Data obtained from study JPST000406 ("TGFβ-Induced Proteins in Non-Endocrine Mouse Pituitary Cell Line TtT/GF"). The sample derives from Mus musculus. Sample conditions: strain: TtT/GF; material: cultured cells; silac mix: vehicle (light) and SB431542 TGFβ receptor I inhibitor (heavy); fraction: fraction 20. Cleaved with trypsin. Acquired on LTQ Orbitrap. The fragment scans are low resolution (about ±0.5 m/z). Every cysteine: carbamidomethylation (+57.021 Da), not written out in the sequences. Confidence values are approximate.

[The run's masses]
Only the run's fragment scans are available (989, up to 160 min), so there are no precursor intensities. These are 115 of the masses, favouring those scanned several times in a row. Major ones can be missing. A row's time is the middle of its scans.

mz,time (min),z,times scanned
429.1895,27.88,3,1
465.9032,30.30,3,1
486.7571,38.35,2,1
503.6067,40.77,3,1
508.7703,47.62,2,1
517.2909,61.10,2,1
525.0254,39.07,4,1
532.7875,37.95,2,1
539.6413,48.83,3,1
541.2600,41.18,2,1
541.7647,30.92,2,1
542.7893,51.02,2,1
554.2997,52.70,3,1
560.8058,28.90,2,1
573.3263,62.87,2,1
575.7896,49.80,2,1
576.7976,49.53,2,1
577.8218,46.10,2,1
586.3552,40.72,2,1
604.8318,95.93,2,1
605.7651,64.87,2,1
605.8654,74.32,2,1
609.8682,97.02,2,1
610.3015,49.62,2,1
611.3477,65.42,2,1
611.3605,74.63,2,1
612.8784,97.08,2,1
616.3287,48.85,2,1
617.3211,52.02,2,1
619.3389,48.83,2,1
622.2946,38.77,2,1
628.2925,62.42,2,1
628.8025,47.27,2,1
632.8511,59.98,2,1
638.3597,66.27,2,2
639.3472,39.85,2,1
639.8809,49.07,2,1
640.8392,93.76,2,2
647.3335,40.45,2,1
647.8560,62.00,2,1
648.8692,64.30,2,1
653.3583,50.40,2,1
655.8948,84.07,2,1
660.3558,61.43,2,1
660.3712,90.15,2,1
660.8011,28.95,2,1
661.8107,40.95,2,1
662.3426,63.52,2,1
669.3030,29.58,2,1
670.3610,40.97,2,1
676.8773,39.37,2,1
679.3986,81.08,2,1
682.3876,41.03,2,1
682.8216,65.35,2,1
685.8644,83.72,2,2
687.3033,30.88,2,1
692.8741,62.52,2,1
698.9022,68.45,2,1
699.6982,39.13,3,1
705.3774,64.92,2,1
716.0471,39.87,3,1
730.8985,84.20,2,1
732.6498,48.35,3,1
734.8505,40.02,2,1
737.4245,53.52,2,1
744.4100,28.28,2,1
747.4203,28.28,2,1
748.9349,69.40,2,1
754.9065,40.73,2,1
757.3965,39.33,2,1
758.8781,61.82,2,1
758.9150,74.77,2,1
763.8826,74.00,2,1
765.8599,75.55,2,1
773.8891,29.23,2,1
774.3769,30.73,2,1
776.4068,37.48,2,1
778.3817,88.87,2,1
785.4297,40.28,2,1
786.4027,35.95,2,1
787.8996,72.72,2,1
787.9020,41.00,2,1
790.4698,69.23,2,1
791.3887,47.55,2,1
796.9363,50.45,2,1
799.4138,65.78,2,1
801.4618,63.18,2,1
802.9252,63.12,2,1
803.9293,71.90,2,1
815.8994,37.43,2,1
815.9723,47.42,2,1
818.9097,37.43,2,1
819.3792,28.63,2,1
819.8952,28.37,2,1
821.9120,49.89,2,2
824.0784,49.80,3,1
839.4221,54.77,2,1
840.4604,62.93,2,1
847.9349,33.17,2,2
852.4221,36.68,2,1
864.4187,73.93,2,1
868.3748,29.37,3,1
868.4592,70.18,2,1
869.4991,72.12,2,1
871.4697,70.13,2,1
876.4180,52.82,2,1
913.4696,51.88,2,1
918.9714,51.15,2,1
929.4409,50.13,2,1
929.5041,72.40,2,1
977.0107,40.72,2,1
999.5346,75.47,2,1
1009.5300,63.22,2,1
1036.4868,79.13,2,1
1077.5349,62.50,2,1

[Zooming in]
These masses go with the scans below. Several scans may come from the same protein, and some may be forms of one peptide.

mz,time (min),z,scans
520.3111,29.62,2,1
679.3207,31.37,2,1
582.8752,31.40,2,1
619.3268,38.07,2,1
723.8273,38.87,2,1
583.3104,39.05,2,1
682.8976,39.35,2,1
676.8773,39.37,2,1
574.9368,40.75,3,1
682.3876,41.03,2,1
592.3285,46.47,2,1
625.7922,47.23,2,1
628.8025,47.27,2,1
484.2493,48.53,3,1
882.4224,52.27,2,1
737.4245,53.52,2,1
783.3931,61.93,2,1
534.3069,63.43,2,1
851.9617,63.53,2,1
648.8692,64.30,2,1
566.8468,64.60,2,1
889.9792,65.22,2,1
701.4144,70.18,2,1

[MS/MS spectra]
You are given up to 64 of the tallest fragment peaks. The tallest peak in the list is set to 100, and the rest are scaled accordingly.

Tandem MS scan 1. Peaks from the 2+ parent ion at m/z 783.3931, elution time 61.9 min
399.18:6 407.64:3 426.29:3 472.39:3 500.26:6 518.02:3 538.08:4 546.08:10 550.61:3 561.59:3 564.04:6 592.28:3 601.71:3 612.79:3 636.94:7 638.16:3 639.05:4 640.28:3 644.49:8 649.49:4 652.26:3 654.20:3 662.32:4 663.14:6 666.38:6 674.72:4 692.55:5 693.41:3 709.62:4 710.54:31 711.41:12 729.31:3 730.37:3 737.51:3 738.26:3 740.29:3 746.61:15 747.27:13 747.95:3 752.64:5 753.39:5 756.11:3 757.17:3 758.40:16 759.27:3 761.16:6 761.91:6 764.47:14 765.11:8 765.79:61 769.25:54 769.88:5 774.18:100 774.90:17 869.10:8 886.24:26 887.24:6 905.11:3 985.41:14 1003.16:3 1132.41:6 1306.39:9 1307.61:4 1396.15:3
Ion assignments: {"y3": 399.18, "y4": 500.26, "b5-NH3": 564.04, "a6": 652.26, "b6-H2O": 662.32, "b6-NH3": 663.14, "y13-H2O++": 710.54, "y7-H2O": 740.29, "y7": 758.40, "y7 isotope": 759.27, "parent-H2O++": 774.18, "y8": 886.24, "y8 isotope": 887.24, "y9": 985.41, "y10": 1132.41, "y12": 1306.39}
Possible peptides:
* QMSSFVQNGSTFVK[Label:13C(6)] - 99%
Source protein: Glycogen debranching enzyme (Agl, F8VPN4)

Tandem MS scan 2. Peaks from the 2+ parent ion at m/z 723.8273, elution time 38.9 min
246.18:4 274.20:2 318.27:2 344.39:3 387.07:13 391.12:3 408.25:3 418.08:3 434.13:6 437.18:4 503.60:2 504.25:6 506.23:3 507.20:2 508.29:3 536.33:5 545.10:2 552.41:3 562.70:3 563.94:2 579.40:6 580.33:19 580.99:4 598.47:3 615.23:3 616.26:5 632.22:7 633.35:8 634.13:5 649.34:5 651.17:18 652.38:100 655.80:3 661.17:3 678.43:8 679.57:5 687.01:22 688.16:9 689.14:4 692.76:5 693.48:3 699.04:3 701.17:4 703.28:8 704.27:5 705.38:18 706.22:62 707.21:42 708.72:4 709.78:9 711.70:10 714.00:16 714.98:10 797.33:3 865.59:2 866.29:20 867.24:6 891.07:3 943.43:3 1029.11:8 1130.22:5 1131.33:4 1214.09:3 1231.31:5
Ion assignments: {"b4": 418.08, "y3": 504.25, "y4-NH3": 615.23, "y9++": 616.26, "y4": 632.22, "y5": 703.28, "y5 isotope": 704.27, "b7-H2O": 797.33, "y6": 866.29, "y6 isotope": 867.24, "b8": 943.43}
Possible peptides:
* SQTTYYAQCYR[Label:13C(6)] - 90%
Source protein: Endophilin-B2 (Sh3glb2, Q8R3V5)

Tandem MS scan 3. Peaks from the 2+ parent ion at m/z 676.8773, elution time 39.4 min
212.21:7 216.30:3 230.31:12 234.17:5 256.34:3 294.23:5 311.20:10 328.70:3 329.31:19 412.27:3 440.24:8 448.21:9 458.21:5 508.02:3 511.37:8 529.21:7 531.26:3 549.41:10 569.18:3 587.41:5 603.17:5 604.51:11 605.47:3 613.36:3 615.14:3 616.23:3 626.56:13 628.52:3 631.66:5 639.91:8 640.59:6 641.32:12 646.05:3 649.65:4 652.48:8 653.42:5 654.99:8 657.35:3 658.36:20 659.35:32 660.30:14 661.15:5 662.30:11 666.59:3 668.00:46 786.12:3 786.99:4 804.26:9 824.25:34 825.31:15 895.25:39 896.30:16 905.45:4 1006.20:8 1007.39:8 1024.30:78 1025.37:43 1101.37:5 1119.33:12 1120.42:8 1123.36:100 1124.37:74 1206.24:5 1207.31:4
Ion assignments: {"y2": 234.17, "b3-H2O": 311.20, "b4-H2O": 440.24, "y4 or y8++": 448.21, "b4": 458.21, "b5": 529.21, "y5-H2O": 531.26, "y5": 549.41, "y11++": 626.56, "b6-H2O": 658.36, "parent-H2O++": 668.00, "b7-H2O": 786.12, "b7": 804.26, "y7": 824.25, "y7 isotope": 825.31, "y8": 895.25, "y8 isotope": 896.30, "b8": 905.45, "b9": 1006.20, "y9": 1024.30, "y9 isotope": 1025.37, "b10-H2O": 1101.37, "b10": 1119.33, "b10 isotope": 1120.42, "y10": 1123.36, "y10 isotope": 1124.37}
Possible peptides:
* TKVEAFQTTISK - 99%
Source protein: Proteasome activator complex subunit 2 (Psme2, P97372)

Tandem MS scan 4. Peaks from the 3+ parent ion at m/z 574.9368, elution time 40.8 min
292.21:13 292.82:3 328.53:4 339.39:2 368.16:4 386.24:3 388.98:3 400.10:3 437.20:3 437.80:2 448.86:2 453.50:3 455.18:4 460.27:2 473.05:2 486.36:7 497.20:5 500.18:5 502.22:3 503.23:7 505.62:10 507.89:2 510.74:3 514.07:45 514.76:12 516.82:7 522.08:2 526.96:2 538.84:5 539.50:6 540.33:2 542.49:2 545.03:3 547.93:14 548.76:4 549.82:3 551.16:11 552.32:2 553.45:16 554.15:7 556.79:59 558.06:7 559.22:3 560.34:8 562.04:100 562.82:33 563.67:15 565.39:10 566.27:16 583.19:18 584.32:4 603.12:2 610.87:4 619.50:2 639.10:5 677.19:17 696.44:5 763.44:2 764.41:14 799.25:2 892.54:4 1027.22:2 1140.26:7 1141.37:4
Ion assignments: {"y5++": 292.21, "b7++": 400.10, "y4": 486.36, "b9-NH3++ or b9-H2O++": 505.62, "b9++": 514.07, "b5-H2O": 522.08, "b10-H2O++ or b10-NH3++": 562.04, "y5-H2O": 565.39, "y5-NH3": 566.27, "y5": 583.19, "y5 isotope": 584.32, "b6": 639.10, "b7": 799.25, "b9": 1027.22, "b10": 1140.26, "b10 isotope": 1141.37}
Possible peptides:
* CGNHAVCNNLPGTFR[Label:13C(6)] - 99%
Source protein: Nidogen-1 (Nid1, P10493)

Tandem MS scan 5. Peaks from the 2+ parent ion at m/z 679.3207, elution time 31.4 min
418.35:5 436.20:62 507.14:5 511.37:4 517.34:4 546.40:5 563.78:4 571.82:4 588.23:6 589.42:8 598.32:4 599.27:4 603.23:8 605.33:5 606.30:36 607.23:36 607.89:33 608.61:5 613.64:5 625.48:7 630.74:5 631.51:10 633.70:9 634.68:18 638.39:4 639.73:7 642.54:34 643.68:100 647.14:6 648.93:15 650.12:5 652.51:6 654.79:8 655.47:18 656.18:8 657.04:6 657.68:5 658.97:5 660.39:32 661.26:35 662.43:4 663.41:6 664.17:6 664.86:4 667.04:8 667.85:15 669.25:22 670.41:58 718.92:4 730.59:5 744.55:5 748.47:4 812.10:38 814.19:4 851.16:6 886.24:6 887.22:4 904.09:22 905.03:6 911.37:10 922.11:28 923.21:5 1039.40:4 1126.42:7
Ion assignments: {"y4": 436.20, "y5": 507.14, "b6": 603.23, "y6": 607.89, "parent-H2O++": 670.41, "y8": 812.10, "b8": 851.16, "b9-H2O": 904.09, "b9-H2O isotope": 905.03, "y9": 911.37, "b9": 922.11, "b9 isotope": 923.21, "y10": 1039.40, "y11": 1126.42}
Possible peptides:
* CASQVGM[Oxidation]TAPGTR[Label:13C(6)] - 99%
Source protein: Calponin-2 (Cnn2, Q08093)

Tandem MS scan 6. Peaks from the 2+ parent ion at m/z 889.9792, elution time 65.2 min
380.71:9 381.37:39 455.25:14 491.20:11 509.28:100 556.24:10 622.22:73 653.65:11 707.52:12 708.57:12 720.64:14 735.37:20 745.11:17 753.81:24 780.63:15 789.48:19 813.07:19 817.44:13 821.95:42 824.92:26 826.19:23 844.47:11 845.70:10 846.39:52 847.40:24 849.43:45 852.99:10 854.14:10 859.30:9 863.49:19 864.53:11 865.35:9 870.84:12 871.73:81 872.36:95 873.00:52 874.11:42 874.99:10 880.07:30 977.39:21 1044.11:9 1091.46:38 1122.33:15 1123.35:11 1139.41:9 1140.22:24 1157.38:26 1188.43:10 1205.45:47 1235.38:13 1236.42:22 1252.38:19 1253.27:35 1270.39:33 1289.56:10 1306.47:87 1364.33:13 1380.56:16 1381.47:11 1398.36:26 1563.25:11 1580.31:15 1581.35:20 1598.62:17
Ion assignments: {"y3": 381.37, "b5-H2O": 455.25, "y4-H2O": 491.20, "y4": 509.28, "b6-H2O": 556.24, "y5": 622.22, "y11++": 653.65, "y6": 735.37, "y13++": 753.81, "y14++": 789.48, "y15++": 846.39, "y7": 849.43, "y8": 977.39, "y9": 1091.46, "b11-H2O": 1139.41, "b11-NH3": 1140.22, "b11": 1157.38, "y10-NH3": 1188.43, "y10": 1205.45, "b12-H2O": 1252.38, "b12": 1270.39, "y11-NH3": 1289.56, "y11": 1306.47, "b13-H2O": 1380.56, "b13": 1398.36, "b15": 1598.62}
Possible peptides:
* SNASLTNNQNLIQSLR[Label:13C(6)] - 99%
Source protein: Nucleoprotein TPR (Tpr, F6ZDS4)

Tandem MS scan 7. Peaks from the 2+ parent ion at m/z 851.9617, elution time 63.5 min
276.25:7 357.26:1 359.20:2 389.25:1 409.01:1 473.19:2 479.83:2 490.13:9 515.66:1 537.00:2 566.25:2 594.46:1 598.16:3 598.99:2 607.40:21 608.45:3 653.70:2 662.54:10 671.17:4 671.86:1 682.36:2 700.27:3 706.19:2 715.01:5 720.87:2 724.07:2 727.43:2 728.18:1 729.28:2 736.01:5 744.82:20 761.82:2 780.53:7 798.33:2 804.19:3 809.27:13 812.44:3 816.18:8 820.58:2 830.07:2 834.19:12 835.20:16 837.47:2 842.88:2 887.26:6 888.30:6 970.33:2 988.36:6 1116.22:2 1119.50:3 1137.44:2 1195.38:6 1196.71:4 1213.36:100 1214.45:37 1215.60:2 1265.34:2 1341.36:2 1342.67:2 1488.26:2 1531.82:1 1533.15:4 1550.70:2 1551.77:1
Ion assignments: {"b4": 490.13, "y11-H2O++": 598.16, "y11++": 607.40, "y12-H2O++ or y12-NH3++": 662.54, "y12++": 671.17, "b6": 715.01, "y6": 729.28, "y13++": 744.82, "y7-H2O": 812.44, "b7": 816.18, "parent-H2O++": 842.88, "y8": 887.26, "y9-H2O": 970.33, "y9": 988.36, "b10-H2O": 1119.50, "y11-H2O": 1195.38, "y11": 1213.36, "y11 isotope": 1214.45, "b11": 1265.34, "y12": 1341.36}
Possible peptides:
* TLFQPQTGTYQTLAK[Label:13C(6)] - 99%
Source protein: SEC24 homolog C, COPII coat complex component (Sec24c, G3X972)

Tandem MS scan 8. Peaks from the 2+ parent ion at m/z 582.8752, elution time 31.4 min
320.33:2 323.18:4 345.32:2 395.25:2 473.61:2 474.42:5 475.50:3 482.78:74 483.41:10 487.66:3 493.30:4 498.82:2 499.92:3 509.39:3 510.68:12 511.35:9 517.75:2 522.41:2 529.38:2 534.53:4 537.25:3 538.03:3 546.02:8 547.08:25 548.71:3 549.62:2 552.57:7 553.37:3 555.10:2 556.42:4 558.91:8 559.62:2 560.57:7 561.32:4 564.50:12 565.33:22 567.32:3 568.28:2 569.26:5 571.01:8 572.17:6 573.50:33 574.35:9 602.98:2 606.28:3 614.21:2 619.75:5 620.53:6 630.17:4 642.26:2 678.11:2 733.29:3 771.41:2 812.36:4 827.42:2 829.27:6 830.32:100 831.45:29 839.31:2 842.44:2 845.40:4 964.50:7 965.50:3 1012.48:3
Ion assignments: {"y3": 323.18, "y9++": 482.78, "parent-H2O++": 573.50, "b6": 642.26, "y7": 733.29, "y8-H2O": 812.36, "y8": 830.32, "y8 isotope": 831.45, "b8": 842.44, "y9": 964.50, "y9 isotope": 965.50, "b10": 1012.48}
Possible peptides:
* TVK[Label:13C(6)]PIPAEGIK[Label:13C(6)] - 98%
Source protein: Aryl hydrocarbon receptor (Ahr, P30561)

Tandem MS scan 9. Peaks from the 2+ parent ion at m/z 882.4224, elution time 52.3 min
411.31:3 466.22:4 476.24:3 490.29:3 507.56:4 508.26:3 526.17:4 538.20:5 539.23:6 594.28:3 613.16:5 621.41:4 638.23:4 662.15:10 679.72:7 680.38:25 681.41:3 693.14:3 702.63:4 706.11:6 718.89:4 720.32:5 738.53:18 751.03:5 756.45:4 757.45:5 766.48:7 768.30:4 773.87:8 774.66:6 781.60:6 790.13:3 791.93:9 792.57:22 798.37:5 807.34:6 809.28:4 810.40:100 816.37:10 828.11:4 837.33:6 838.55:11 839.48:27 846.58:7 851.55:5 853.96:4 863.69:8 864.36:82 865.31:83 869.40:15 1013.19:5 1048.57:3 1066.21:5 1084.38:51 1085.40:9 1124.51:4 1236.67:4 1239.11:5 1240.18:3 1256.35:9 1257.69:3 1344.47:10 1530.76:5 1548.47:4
Ion assignments: {"b5-H2O": 490.29, "b5": 508.26, "y5-H2O": 662.15, "y5": 680.38, "y5 isotope": 681.41, "b7": 706.11, "y6": 751.03, "b15++": 816.37, "y15++ or y7": 838.55, "b8": 869.40, "b10": 1013.19, "b11": 1084.38, "b11 isotope": 1085.40, "y11": 1256.35, "b13": 1344.47, "y14": 1548.47}
Possible peptides:
* SQASK[Label:13C(6)]PTYGSAPYWTN - 99%
Source protein: Ubiquitin-associated protein 2 (Ubap2, Q91VX2)

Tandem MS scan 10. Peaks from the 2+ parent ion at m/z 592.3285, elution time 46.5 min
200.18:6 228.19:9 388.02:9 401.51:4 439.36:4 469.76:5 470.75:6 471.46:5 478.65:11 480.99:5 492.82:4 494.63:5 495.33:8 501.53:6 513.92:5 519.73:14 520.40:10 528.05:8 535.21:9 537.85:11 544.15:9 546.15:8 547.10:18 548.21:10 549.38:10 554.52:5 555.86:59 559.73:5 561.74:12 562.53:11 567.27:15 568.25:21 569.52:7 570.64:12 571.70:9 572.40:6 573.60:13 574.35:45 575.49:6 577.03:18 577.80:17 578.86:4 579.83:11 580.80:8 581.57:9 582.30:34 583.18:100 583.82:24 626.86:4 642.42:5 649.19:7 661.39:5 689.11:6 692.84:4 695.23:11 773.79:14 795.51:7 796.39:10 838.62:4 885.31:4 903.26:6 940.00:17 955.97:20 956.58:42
Ion assignments: {"a2": 200.18, "b2": 228.19, "b3": 388.02, "y8++": 478.65, "y4": 495.33, "y9++": 535.21, "y5": 582.30, "parent-H2O++": 583.18, "b6": 689.11, "y6": 695.23, "y7": 796.39, "b8-H2O": 885.31, "b8": 903.26, "y8": 956.58}
Possible peptides:
* NICTLSTIQK[Label:13C(6)] - 99%
Source protein: WD repeat domain phosphoinositide-interacting protein 1 (Wipi1, Q8R3E3)

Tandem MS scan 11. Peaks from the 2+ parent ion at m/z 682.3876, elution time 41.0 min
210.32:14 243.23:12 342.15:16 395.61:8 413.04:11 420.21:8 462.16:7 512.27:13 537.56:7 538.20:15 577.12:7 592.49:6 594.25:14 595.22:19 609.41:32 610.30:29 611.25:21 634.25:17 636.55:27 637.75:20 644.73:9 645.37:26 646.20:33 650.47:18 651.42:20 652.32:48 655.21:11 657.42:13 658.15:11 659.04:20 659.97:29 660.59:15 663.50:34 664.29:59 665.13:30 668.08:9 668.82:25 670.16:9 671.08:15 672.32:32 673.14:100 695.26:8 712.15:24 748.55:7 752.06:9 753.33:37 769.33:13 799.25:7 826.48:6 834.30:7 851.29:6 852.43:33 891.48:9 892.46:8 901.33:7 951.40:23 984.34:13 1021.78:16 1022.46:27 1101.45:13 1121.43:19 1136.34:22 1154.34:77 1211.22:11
Ion assignments: {"b3": 342.15, "b4": 413.04, "b5 or y12++": 512.27, "y6": 538.20, "y7-H2O": 577.12, "b6-NH3": 594.25, "y7": 595.22, "b6": 611.25, "y8-H2O": 634.25, "y8": 652.32, "parent-H2O++": 673.14, "b7-NH3": 695.26, "b7": 712.15, "y9": 753.33, "b8": 769.33, "b9": 826.48, "y10-H2O": 834.30, "y10": 852.43, "y11": 951.40, "b11": 984.34, "y12": 1022.46, "y13": 1121.43}
Possible peptides:
* NQVAVVTGGGTGIGK[Label:13C(6)] - 99%
Source protein: Peroxisomal trans-2-enoyl-CoA reductase (Pecr, Q99MZ7)

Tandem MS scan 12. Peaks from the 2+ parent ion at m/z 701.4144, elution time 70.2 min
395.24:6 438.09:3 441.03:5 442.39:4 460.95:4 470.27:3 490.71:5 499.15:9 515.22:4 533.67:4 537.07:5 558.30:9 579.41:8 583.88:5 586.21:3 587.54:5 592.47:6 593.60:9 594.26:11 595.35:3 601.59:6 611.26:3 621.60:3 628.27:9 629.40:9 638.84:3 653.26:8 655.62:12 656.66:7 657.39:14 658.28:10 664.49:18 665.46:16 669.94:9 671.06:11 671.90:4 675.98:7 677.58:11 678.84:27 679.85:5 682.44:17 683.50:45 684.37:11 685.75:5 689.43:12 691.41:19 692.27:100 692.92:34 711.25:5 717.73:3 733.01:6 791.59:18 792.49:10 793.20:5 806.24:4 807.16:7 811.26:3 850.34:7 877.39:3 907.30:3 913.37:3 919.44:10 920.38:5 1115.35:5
Ion assignments: {"y4": 395.24, "a5": 470.27, "y6": 579.41, "b6-NH3": 594.26, "b6-NH3 isotope": 595.35, "b6": 611.26, "a7": 682.44, "y8": 791.59, "y8 isotope": 792.49}
Possible peptides:
* QASPNIVIALAGNK[Label:13C(6)] - 60%
Source protein: Ras-related protein Rab-5C (Rab5c, P35278), if the peptide is right

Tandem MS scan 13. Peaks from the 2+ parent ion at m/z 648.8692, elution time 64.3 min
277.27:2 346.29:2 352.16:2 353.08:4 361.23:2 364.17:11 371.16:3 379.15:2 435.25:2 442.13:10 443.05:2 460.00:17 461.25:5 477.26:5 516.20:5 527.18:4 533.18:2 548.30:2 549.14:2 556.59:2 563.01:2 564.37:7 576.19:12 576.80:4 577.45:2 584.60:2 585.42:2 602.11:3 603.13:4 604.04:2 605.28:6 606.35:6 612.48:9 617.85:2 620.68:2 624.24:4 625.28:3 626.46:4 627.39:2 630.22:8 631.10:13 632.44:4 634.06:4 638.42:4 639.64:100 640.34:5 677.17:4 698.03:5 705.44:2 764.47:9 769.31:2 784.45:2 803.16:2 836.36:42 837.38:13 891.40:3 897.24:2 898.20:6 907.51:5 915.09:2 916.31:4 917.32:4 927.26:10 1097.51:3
Ion assignments: {"b4-NH3": 353.08, "y3": 364.17, "y4": 477.26, "b5-NH3": 516.20, "y5": 564.37, "parent-H2O++": 639.64, "y7": 764.47, "y10": 1097.51}
Possible peptides:
* QAGLYSISLPNK[Label:13C(6)] - 99%
Source protein: Very-long-chain (3R)-3-hydroxyacyl-CoA dehydratase 2 (Hacd2, Q9D3B1)

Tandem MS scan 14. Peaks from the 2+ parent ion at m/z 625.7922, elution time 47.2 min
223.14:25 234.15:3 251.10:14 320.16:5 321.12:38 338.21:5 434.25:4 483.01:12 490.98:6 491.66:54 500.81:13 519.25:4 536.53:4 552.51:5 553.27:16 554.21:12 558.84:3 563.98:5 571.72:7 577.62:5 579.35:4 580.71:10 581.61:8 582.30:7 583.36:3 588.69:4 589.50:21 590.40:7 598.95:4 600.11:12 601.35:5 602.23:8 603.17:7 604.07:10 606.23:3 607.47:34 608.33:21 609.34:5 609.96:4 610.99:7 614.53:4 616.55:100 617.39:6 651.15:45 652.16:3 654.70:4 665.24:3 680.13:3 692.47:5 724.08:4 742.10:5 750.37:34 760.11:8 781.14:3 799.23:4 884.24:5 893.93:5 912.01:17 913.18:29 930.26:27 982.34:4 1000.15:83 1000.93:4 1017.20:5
Ion assignments: {"a2": 223.14, "y2": 234.15, "b2": 251.10, "y3": 321.12, "y4": 434.25, "b4-H2O": 483.01, "y9++ or b4": 500.81, "b5": 600.11, "parent-H2O++": 616.55, "y6": 651.15, "y6 isotope": 652.16, "b6-H2O": 742.10, "y7": 750.37, "b6": 760.11, "b7-H2O": 799.23, "y8": 913.18, "b8": 930.26, "y9-H2O": 982.34, "y9": 1000.15, "b9": 1017.20}
Possible peptides:
* SYSYVCGISSK - 99%
Source protein: GMP synthase [glutamine-hydrolyzing] (Gmps, Q3THK7)

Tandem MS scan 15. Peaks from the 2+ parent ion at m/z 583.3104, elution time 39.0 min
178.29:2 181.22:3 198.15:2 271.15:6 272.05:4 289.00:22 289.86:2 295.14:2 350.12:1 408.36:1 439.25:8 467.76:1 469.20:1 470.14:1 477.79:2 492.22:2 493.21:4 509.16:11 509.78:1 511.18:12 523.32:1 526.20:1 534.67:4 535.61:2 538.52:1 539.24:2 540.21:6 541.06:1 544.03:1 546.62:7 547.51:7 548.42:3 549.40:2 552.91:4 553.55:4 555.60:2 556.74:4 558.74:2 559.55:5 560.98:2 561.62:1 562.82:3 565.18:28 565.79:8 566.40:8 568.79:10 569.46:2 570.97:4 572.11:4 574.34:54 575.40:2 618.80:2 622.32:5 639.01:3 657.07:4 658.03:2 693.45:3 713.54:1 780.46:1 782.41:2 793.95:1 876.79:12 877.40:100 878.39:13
Ion assignments: {"b2": 289.00, "y2": 295.14, "y8++": 439.25, "y4": 509.16, "parent-H2O++": 574.34, "y5": 622.32, "b6": 657.07, "b6 isotope": 658.03, "y6": 693.45, "y8": 877.40, "y8 isotope": 878.39}
Possible peptides:
* CQPSAITLNR[Label:13C(6)] - 99%
Source protein: Nuclear protein localization protein 4 homolog (Nploc4, P60670)

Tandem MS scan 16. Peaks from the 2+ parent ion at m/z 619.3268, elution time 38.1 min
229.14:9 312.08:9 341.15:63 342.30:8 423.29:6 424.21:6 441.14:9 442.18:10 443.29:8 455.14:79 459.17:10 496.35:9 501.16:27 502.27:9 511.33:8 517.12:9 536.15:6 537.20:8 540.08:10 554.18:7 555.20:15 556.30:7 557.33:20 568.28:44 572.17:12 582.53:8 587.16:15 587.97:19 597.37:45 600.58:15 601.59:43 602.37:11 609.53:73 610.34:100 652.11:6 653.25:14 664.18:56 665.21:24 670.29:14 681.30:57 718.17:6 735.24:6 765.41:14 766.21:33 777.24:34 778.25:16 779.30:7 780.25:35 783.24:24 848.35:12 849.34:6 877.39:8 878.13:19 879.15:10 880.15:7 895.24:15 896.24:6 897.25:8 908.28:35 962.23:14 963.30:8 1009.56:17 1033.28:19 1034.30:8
Ion assignments: {"b2": 229.14, "b3-H2O": 312.08, "y2": 341.15, "b4-NH3": 441.14, "y3": 455.14, "b5": 557.33, "y4": 568.28, "parent-H2O++": 610.34, "b6-H2O": 652.11, "b6-NH3": 653.25, "b6": 670.29, "y5": 681.30, "b7-H2O": 765.41, "y6": 780.25, "b7": 783.24, "b8": 897.25, "y7": 908.28, "y8": 1009.56}
Possible peptides:
* NNTQVLINCR[Label:13C(6)] - 99%
Source protein: Small nuclear ribonucleoprotein Sm D2 (Snrpd2, P62317)

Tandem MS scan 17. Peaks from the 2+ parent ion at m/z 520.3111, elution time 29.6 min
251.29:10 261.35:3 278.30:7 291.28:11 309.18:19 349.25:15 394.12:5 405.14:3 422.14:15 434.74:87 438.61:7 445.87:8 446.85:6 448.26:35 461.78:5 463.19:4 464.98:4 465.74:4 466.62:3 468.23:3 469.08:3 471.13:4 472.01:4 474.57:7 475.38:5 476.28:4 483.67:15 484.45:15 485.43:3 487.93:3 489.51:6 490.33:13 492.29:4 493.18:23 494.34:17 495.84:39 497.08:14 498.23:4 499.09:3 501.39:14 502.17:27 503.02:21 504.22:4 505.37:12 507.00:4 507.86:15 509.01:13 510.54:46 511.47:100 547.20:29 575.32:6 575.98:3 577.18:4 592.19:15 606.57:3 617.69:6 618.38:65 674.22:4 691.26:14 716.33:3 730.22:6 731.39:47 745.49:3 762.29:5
Ion assignments: {"y2": 278.30, "b3": 309.18, "y3": 349.25, "a4": 394.12, "b4-NH3": 405.14, "b4": 422.14, "y8++": 434.74, "y4": 448.26, "b5": 493.18, "parent-H2O++": 511.47, "y5": 547.20, "b6-NH3": 575.32, "b6": 592.19, "y6": 618.38, "b7-NH3": 674.22, "b7": 691.26, "y7": 731.39, "b8": 762.29}
Possible peptides:
* NGHLAVVAPR[Label:13C(6)] - 99%
Source protein: Unconventional myosin-Ic (Myo1c, Q9WTI7)

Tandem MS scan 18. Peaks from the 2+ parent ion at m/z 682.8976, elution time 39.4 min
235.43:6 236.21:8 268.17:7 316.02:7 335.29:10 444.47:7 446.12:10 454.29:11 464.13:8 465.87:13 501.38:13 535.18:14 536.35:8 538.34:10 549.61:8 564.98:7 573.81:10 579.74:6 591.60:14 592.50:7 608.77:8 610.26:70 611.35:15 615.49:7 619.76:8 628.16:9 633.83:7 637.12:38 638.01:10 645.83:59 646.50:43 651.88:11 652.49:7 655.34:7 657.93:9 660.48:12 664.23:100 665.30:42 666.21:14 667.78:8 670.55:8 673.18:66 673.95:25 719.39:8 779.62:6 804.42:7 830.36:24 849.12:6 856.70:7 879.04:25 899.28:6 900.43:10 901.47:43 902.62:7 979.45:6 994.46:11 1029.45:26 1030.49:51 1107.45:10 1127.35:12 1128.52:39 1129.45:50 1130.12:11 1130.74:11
Ion assignments: {"b2": 236.21, "b3": 335.29, "b4-H2O": 446.12, "y4": 454.29, "b4": 464.13, "b5": 535.18, "b6-H2O": 664.23, "b6-H2O isotope": 665.30, "y7": 830.36, "y8": 901.47, "y8 isotope": 902.62, "b9-H2O": 994.46, "y9": 1030.49, "b10-H2O": 1107.45, "y10": 1129.45}
Possible peptides:
* TK[Label:13C(6)]VEAFQTTISK[Label:13C(6)] - 65%
Source protein: Proteasome activator complex subunit 2 (Psme2, P97372), if the peptide is right

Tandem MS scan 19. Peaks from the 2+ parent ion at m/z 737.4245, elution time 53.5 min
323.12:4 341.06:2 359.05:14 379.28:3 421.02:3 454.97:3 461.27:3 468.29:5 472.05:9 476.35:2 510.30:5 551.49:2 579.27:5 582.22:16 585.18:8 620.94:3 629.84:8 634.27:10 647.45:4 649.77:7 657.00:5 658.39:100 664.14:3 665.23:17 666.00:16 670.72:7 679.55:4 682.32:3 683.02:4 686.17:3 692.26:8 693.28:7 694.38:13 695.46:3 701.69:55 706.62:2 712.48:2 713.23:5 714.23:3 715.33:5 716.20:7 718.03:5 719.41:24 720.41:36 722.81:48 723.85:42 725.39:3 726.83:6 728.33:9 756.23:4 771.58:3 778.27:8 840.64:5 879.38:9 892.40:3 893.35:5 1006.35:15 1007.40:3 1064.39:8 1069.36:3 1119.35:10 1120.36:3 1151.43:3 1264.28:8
Ion assignments: {"y3": 323.12, "b5": 468.29, "b6": 582.22, "y6": 634.27, "y13++": 658.39, "parent-H2O++": 728.33, "y8": 778.27, "y9": 892.40, "y10": 1006.35, "y10 isotope": 1007.40, "y11": 1119.35, "y11 isotope": 1120.36, "b12": 1151.43}
Possible peptides:
* SAPVINNGSPTILGK[Label:13C(6)] - 99%
Source protein: Metastasis-associated protein MTA1 (Mta1, Q8K4B0)

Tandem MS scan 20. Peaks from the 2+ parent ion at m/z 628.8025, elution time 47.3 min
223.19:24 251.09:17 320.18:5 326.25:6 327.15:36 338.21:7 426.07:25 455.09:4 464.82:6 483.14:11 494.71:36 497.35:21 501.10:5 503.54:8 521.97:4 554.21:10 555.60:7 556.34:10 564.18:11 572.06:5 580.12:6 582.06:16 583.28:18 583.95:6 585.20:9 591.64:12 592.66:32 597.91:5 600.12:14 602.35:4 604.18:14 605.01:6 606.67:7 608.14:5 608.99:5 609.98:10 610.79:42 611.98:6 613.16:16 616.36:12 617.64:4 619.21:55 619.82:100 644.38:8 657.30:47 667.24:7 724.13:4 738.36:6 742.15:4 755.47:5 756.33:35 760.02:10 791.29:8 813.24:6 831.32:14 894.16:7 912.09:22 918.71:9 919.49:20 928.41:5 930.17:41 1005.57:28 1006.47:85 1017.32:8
Against scan 14, the neutral mass is about 6.02 Da heavier. Recurring here: scan 14's b2, b5 and b9. Shifted by that mass: scan 14's y3 to 327.15, y6 to 657.30, y7 to 756.33, y8 to 919.49, y9 to 1006.47.
Ion assignments: {"a2 or y2-NH3": 223.19, "b2": 251.09, "y3": 327.15, "b3": 338.21, "b4-H2O": 483.14, "y5": 497.35, "b4": 501.10, "y10++": 585.20, "b5": 600.12, "parent-H2O++": 619.82, "y6": 657.30, "y7-H2O": 738.36, "y7": 756.33, "y8": 919.49, "y9": 1006.47, "b9": 1017.32}
Possible peptides:
* SYSYVCGISSK[Label:13C(6)] - 99%
Source protein: GMP synthase [glutamine-hydrolyzing] (Gmps, Q3THK7)

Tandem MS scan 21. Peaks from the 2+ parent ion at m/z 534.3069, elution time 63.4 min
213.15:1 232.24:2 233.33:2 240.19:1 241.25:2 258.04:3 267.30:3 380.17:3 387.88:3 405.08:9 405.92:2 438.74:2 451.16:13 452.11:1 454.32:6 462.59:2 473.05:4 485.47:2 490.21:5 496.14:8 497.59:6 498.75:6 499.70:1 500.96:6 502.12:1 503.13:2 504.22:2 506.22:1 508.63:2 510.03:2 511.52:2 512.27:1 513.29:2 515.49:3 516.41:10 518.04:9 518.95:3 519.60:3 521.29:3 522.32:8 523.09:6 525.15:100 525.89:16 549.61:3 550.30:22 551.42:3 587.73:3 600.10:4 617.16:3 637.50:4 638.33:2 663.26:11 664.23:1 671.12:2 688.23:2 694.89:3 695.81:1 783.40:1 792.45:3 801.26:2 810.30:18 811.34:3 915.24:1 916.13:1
Ion assignments: {"b2": 258.04, "y3": 380.17, "b3": 405.08, "b3 isotope": 405.92, "y4": 451.16, "y4 isotope": 452.11, "y8++": 454.32, "b4": 518.04, "b4 isotope": 518.95, "parent-H2O++": 525.15, "y5": 550.30, "y5 isotope": 551.42, "b5": 617.16, "y6": 663.26, "y6 isotope": 664.23, "b6": 688.23, "b7": 801.26, "y7": 810.30, "y7 isotope": 811.34}
Possible peptides:
* CPFIVALNK[Label:13C(6)] - 99%
Source protein: Eukaryotic translation initiation factor 5B (Eif5b, Q05D44)

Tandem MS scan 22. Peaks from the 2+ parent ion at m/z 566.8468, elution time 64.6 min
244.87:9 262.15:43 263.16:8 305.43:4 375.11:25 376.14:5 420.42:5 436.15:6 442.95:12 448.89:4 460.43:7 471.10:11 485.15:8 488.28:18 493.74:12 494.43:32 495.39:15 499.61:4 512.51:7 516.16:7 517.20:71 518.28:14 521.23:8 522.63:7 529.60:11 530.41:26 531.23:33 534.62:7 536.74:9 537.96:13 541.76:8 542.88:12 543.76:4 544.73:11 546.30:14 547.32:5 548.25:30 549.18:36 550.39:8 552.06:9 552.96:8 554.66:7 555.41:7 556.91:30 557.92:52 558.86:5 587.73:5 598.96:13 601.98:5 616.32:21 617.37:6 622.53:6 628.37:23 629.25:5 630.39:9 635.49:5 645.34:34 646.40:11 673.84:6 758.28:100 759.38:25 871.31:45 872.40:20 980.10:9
Ion assignments: {"b2": 262.15, "b3": 375.11, "b3 isotope": 376.14, "y4": 420.42, "b4-NH3": 471.10, "b4": 488.28, "y5": 517.20, "y5 isotope": 518.28, "parent-H2O++": 557.92, "b5": 616.32, "b5 isotope": 617.37, "y6-NH3": 628.37, "y6-NH3 isotope": 629.25, "y6": 645.34, "y6 isotope": 646.40, "y7": 758.28, "y7 isotope": 759.38, "y8": 871.31, "y8 isotope": 872.40}
Possible peptides:
* FNIIQPGPIK[Label:13C(6)] - 99%
Source protein: 2,4-dienoyl-CoA reductase [(3E)-enoyl-CoA-producing], mitochondrial (Decr1, Q9CQ62)

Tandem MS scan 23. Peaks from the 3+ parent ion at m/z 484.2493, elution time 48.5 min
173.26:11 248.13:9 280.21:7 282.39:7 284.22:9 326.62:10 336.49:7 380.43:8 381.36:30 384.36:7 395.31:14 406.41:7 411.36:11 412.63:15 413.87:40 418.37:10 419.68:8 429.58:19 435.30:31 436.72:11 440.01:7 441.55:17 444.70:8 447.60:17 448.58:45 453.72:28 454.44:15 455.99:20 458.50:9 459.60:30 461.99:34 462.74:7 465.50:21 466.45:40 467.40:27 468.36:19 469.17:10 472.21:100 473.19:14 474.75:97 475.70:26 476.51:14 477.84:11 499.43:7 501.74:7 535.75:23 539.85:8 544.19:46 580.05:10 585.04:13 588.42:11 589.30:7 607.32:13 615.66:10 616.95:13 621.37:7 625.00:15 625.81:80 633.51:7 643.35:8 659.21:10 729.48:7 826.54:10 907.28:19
Ion assignments: {"y6++": 336.49, "y3 or b8-H2O++": 381.36, "y8++": 413.87, "b10++": 454.44, "y4": 544.19, "b12++": 585.04, "y12++": 625.81, "y7": 729.48, "y8": 826.54, "b10": 907.28}
Possible peptides:
* SLYSSSPGGAYVTR[Label:13C(6)] - 99%
Source protein: Vimentin (Vim, P20152)

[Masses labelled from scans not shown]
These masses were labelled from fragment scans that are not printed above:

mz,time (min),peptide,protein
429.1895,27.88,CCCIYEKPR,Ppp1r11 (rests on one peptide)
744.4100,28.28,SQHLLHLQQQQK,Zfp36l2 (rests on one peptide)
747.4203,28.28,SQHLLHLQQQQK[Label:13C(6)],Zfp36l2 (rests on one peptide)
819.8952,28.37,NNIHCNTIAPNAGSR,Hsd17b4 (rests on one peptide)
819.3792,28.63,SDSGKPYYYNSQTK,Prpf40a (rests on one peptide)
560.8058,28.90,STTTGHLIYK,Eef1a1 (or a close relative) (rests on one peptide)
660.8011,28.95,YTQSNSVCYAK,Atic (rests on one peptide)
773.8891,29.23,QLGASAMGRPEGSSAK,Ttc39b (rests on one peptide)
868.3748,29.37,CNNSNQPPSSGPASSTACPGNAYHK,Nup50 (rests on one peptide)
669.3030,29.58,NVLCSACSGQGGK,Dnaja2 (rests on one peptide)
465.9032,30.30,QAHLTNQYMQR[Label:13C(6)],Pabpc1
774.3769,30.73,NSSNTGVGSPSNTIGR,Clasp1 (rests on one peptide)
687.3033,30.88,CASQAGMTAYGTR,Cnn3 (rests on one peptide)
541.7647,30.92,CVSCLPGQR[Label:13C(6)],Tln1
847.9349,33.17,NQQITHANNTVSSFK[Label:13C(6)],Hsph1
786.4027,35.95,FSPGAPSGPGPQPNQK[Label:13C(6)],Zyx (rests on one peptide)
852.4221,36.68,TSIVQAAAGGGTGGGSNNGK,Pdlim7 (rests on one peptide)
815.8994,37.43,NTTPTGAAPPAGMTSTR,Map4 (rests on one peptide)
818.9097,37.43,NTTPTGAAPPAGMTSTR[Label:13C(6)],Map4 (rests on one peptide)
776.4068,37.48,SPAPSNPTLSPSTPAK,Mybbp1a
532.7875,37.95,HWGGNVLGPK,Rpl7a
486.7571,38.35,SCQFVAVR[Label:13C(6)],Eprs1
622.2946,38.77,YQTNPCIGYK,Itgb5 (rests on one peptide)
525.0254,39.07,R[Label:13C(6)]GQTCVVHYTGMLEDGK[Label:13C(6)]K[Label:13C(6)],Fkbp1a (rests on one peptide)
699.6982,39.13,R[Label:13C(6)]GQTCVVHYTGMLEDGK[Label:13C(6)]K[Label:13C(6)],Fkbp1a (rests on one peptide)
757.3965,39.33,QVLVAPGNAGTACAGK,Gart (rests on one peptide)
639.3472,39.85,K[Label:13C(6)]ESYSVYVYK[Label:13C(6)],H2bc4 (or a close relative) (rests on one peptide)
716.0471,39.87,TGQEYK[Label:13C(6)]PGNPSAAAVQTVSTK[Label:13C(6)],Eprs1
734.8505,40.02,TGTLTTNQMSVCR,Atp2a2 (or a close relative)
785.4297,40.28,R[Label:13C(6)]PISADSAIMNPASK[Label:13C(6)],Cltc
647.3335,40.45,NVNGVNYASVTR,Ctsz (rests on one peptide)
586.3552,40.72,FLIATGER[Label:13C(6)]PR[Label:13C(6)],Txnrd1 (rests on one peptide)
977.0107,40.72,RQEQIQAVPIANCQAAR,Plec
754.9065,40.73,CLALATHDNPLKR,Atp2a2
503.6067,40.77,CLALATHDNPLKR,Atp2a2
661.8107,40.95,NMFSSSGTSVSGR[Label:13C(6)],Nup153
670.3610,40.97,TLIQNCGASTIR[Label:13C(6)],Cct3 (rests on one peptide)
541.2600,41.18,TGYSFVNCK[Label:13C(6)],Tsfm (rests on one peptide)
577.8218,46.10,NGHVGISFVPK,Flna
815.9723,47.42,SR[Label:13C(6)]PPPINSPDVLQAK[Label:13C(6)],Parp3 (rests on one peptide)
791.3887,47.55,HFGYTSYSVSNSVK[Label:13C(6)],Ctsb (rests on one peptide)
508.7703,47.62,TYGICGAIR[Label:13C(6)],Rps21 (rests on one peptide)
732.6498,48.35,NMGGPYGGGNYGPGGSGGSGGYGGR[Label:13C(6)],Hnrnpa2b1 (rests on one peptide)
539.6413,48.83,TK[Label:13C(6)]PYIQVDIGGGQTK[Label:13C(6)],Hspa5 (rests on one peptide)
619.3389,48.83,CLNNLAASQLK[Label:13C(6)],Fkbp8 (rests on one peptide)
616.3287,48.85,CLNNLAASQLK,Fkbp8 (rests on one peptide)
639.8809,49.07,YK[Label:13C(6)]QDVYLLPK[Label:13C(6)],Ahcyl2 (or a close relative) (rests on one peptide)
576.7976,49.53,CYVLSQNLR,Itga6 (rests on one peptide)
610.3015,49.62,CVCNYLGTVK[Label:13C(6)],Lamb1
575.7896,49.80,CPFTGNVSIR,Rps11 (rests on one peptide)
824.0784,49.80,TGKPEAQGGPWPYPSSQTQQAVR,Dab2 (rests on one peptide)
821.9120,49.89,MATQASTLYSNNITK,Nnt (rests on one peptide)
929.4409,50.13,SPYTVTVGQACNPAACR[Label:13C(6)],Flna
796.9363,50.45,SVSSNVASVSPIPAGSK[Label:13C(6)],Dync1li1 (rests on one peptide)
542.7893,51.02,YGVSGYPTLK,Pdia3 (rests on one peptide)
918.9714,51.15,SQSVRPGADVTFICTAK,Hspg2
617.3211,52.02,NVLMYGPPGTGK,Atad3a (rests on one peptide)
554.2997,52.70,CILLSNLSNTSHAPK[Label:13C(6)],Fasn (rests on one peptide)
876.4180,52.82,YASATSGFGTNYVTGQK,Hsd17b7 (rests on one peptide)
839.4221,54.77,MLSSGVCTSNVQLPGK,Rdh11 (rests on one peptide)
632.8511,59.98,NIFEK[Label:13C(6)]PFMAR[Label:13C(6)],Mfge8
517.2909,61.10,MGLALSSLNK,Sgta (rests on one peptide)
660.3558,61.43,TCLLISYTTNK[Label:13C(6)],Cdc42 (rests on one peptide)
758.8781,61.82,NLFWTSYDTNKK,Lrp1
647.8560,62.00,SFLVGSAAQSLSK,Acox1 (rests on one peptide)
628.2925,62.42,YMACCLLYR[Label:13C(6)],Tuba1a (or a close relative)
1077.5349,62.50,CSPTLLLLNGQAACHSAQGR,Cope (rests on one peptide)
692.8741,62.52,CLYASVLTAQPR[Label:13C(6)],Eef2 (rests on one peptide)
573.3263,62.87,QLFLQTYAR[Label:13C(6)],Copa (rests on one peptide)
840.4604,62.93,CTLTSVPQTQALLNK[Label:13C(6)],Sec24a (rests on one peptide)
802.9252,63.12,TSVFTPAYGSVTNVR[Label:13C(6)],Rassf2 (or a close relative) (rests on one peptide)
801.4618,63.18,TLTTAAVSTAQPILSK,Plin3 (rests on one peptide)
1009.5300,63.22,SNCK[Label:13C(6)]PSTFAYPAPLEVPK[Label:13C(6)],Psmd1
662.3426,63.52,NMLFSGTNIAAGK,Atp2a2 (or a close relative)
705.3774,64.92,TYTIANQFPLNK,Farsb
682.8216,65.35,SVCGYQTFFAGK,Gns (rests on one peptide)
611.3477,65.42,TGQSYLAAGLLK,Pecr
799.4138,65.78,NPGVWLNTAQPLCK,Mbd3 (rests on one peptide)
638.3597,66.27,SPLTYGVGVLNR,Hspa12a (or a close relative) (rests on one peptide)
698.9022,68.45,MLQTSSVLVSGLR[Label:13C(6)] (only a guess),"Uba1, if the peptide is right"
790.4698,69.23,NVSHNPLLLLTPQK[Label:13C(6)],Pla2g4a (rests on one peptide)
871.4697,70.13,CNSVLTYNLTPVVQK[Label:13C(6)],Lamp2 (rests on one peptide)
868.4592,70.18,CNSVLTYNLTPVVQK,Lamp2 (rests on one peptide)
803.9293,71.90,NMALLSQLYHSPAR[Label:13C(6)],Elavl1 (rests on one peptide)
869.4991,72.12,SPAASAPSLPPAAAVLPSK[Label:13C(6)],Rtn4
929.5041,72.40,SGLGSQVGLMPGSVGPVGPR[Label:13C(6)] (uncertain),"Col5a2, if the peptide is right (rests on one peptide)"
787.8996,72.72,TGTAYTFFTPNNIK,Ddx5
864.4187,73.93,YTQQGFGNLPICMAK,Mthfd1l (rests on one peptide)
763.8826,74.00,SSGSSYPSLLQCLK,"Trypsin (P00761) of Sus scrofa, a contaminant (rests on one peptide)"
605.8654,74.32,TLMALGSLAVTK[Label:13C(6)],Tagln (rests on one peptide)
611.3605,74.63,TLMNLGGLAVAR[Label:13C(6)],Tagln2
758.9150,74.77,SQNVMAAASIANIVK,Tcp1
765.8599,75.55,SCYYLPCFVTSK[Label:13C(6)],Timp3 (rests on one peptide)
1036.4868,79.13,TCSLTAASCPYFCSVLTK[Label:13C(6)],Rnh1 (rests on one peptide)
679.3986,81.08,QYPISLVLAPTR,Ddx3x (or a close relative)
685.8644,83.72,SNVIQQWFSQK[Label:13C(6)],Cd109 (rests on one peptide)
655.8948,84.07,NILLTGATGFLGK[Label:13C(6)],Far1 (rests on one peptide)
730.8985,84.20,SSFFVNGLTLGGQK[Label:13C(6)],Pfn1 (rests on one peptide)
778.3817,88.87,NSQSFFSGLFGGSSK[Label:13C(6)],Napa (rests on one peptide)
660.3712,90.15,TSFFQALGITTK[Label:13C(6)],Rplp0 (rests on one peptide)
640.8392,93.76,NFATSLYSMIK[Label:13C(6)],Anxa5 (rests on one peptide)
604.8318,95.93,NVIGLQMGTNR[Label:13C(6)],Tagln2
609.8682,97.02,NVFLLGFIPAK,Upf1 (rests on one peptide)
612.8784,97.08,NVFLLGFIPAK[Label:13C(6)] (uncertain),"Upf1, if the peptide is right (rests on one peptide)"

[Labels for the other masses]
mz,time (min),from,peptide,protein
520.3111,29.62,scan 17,NGHLAVVAPR[Label:13C(6)],Myo1c
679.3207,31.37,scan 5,CASQVGM[Oxidation]TAPGTR[Label:13C(6)],Cnn2
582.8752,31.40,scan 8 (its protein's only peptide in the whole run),TVK[Label:13C(6)]PIPAEGIK[Label:13C(6)],Ahr (rests on one peptide)
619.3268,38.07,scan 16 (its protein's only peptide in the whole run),NNTQVLINCR[Label:13C(6)],Snrpd2 (rests on one peptide)
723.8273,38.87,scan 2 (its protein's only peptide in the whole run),SQTTYYAQCYR[Label:13C(6)],Sh3glb2 (rests on one peptide)
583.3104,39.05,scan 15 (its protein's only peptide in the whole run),CQPSAITLNR[Label:13C(6)],Nploc4 (rests on one peptide)
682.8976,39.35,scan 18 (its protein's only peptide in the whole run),TK[Label:13C(6)]VEAFQTTISK[Label:13C(6)] (uncertain),"Psme2, if the peptide is right (rests on one peptide)"
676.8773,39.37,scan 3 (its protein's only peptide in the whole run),TKVEAFQTTISK,Psme2 (rests on one peptide)
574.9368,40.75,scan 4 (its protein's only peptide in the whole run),CGNHAVCNNLPGTFR[Label:13C(6)],Nid1 (rests on one peptide)
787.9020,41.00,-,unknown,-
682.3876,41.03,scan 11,NQVAVVTGGGTGIGK[Label:13C(6)],Pecr
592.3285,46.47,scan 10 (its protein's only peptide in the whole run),NICTLSTIQK[Label:13C(6)],Wipi1 (rests on one peptide)
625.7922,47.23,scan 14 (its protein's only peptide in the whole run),SYSYVCGISSK,Gmps (rests on one peptide)
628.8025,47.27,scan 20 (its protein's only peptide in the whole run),SYSYVCGISSK[Label:13C(6)],Gmps (rests on one peptide)
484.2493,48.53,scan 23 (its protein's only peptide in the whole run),SLYSSSPGGAYVTR[Label:13C(6)],Vim (rests on one peptide)
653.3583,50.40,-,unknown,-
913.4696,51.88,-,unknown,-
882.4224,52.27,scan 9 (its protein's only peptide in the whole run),SQASK[Label:13C(6)]PTYGSAPYWTN,Ubap2 (rests on one peptide)
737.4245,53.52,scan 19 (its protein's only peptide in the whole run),SAPVINNGSPTILGK[Label:13C(6)],Mta1 (rests on one peptide)
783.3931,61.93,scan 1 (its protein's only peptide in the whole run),QMSSFVQNGSTFVK[Label:13C(6)],Agl (rests on one peptide)
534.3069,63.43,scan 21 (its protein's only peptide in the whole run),CPFIVALNK[Label:13C(6)],Eif5b (rests on one peptide)
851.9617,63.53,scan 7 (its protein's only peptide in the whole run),TLFQPQTGTYQTLAK[Label:13C(6)],Sec24c (rests on one peptide)
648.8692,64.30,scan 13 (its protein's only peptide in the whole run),QAGLYSISLPNK[Label:13C(6)],Hacd2 (rests on one peptide)
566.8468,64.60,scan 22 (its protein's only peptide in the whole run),FNIIQPGPIK[Label:13C(6)],Decr1 (rests on one peptide)
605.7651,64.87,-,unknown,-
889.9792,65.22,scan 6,SNASLTNNQNLIQSLR[Label:13C(6)],Tpr
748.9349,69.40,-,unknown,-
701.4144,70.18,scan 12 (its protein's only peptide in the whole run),QASPNIVIALAGNK[Label:13C(6)] (uncertain),"Rab5c, if the peptide is right (rests on one peptide)"
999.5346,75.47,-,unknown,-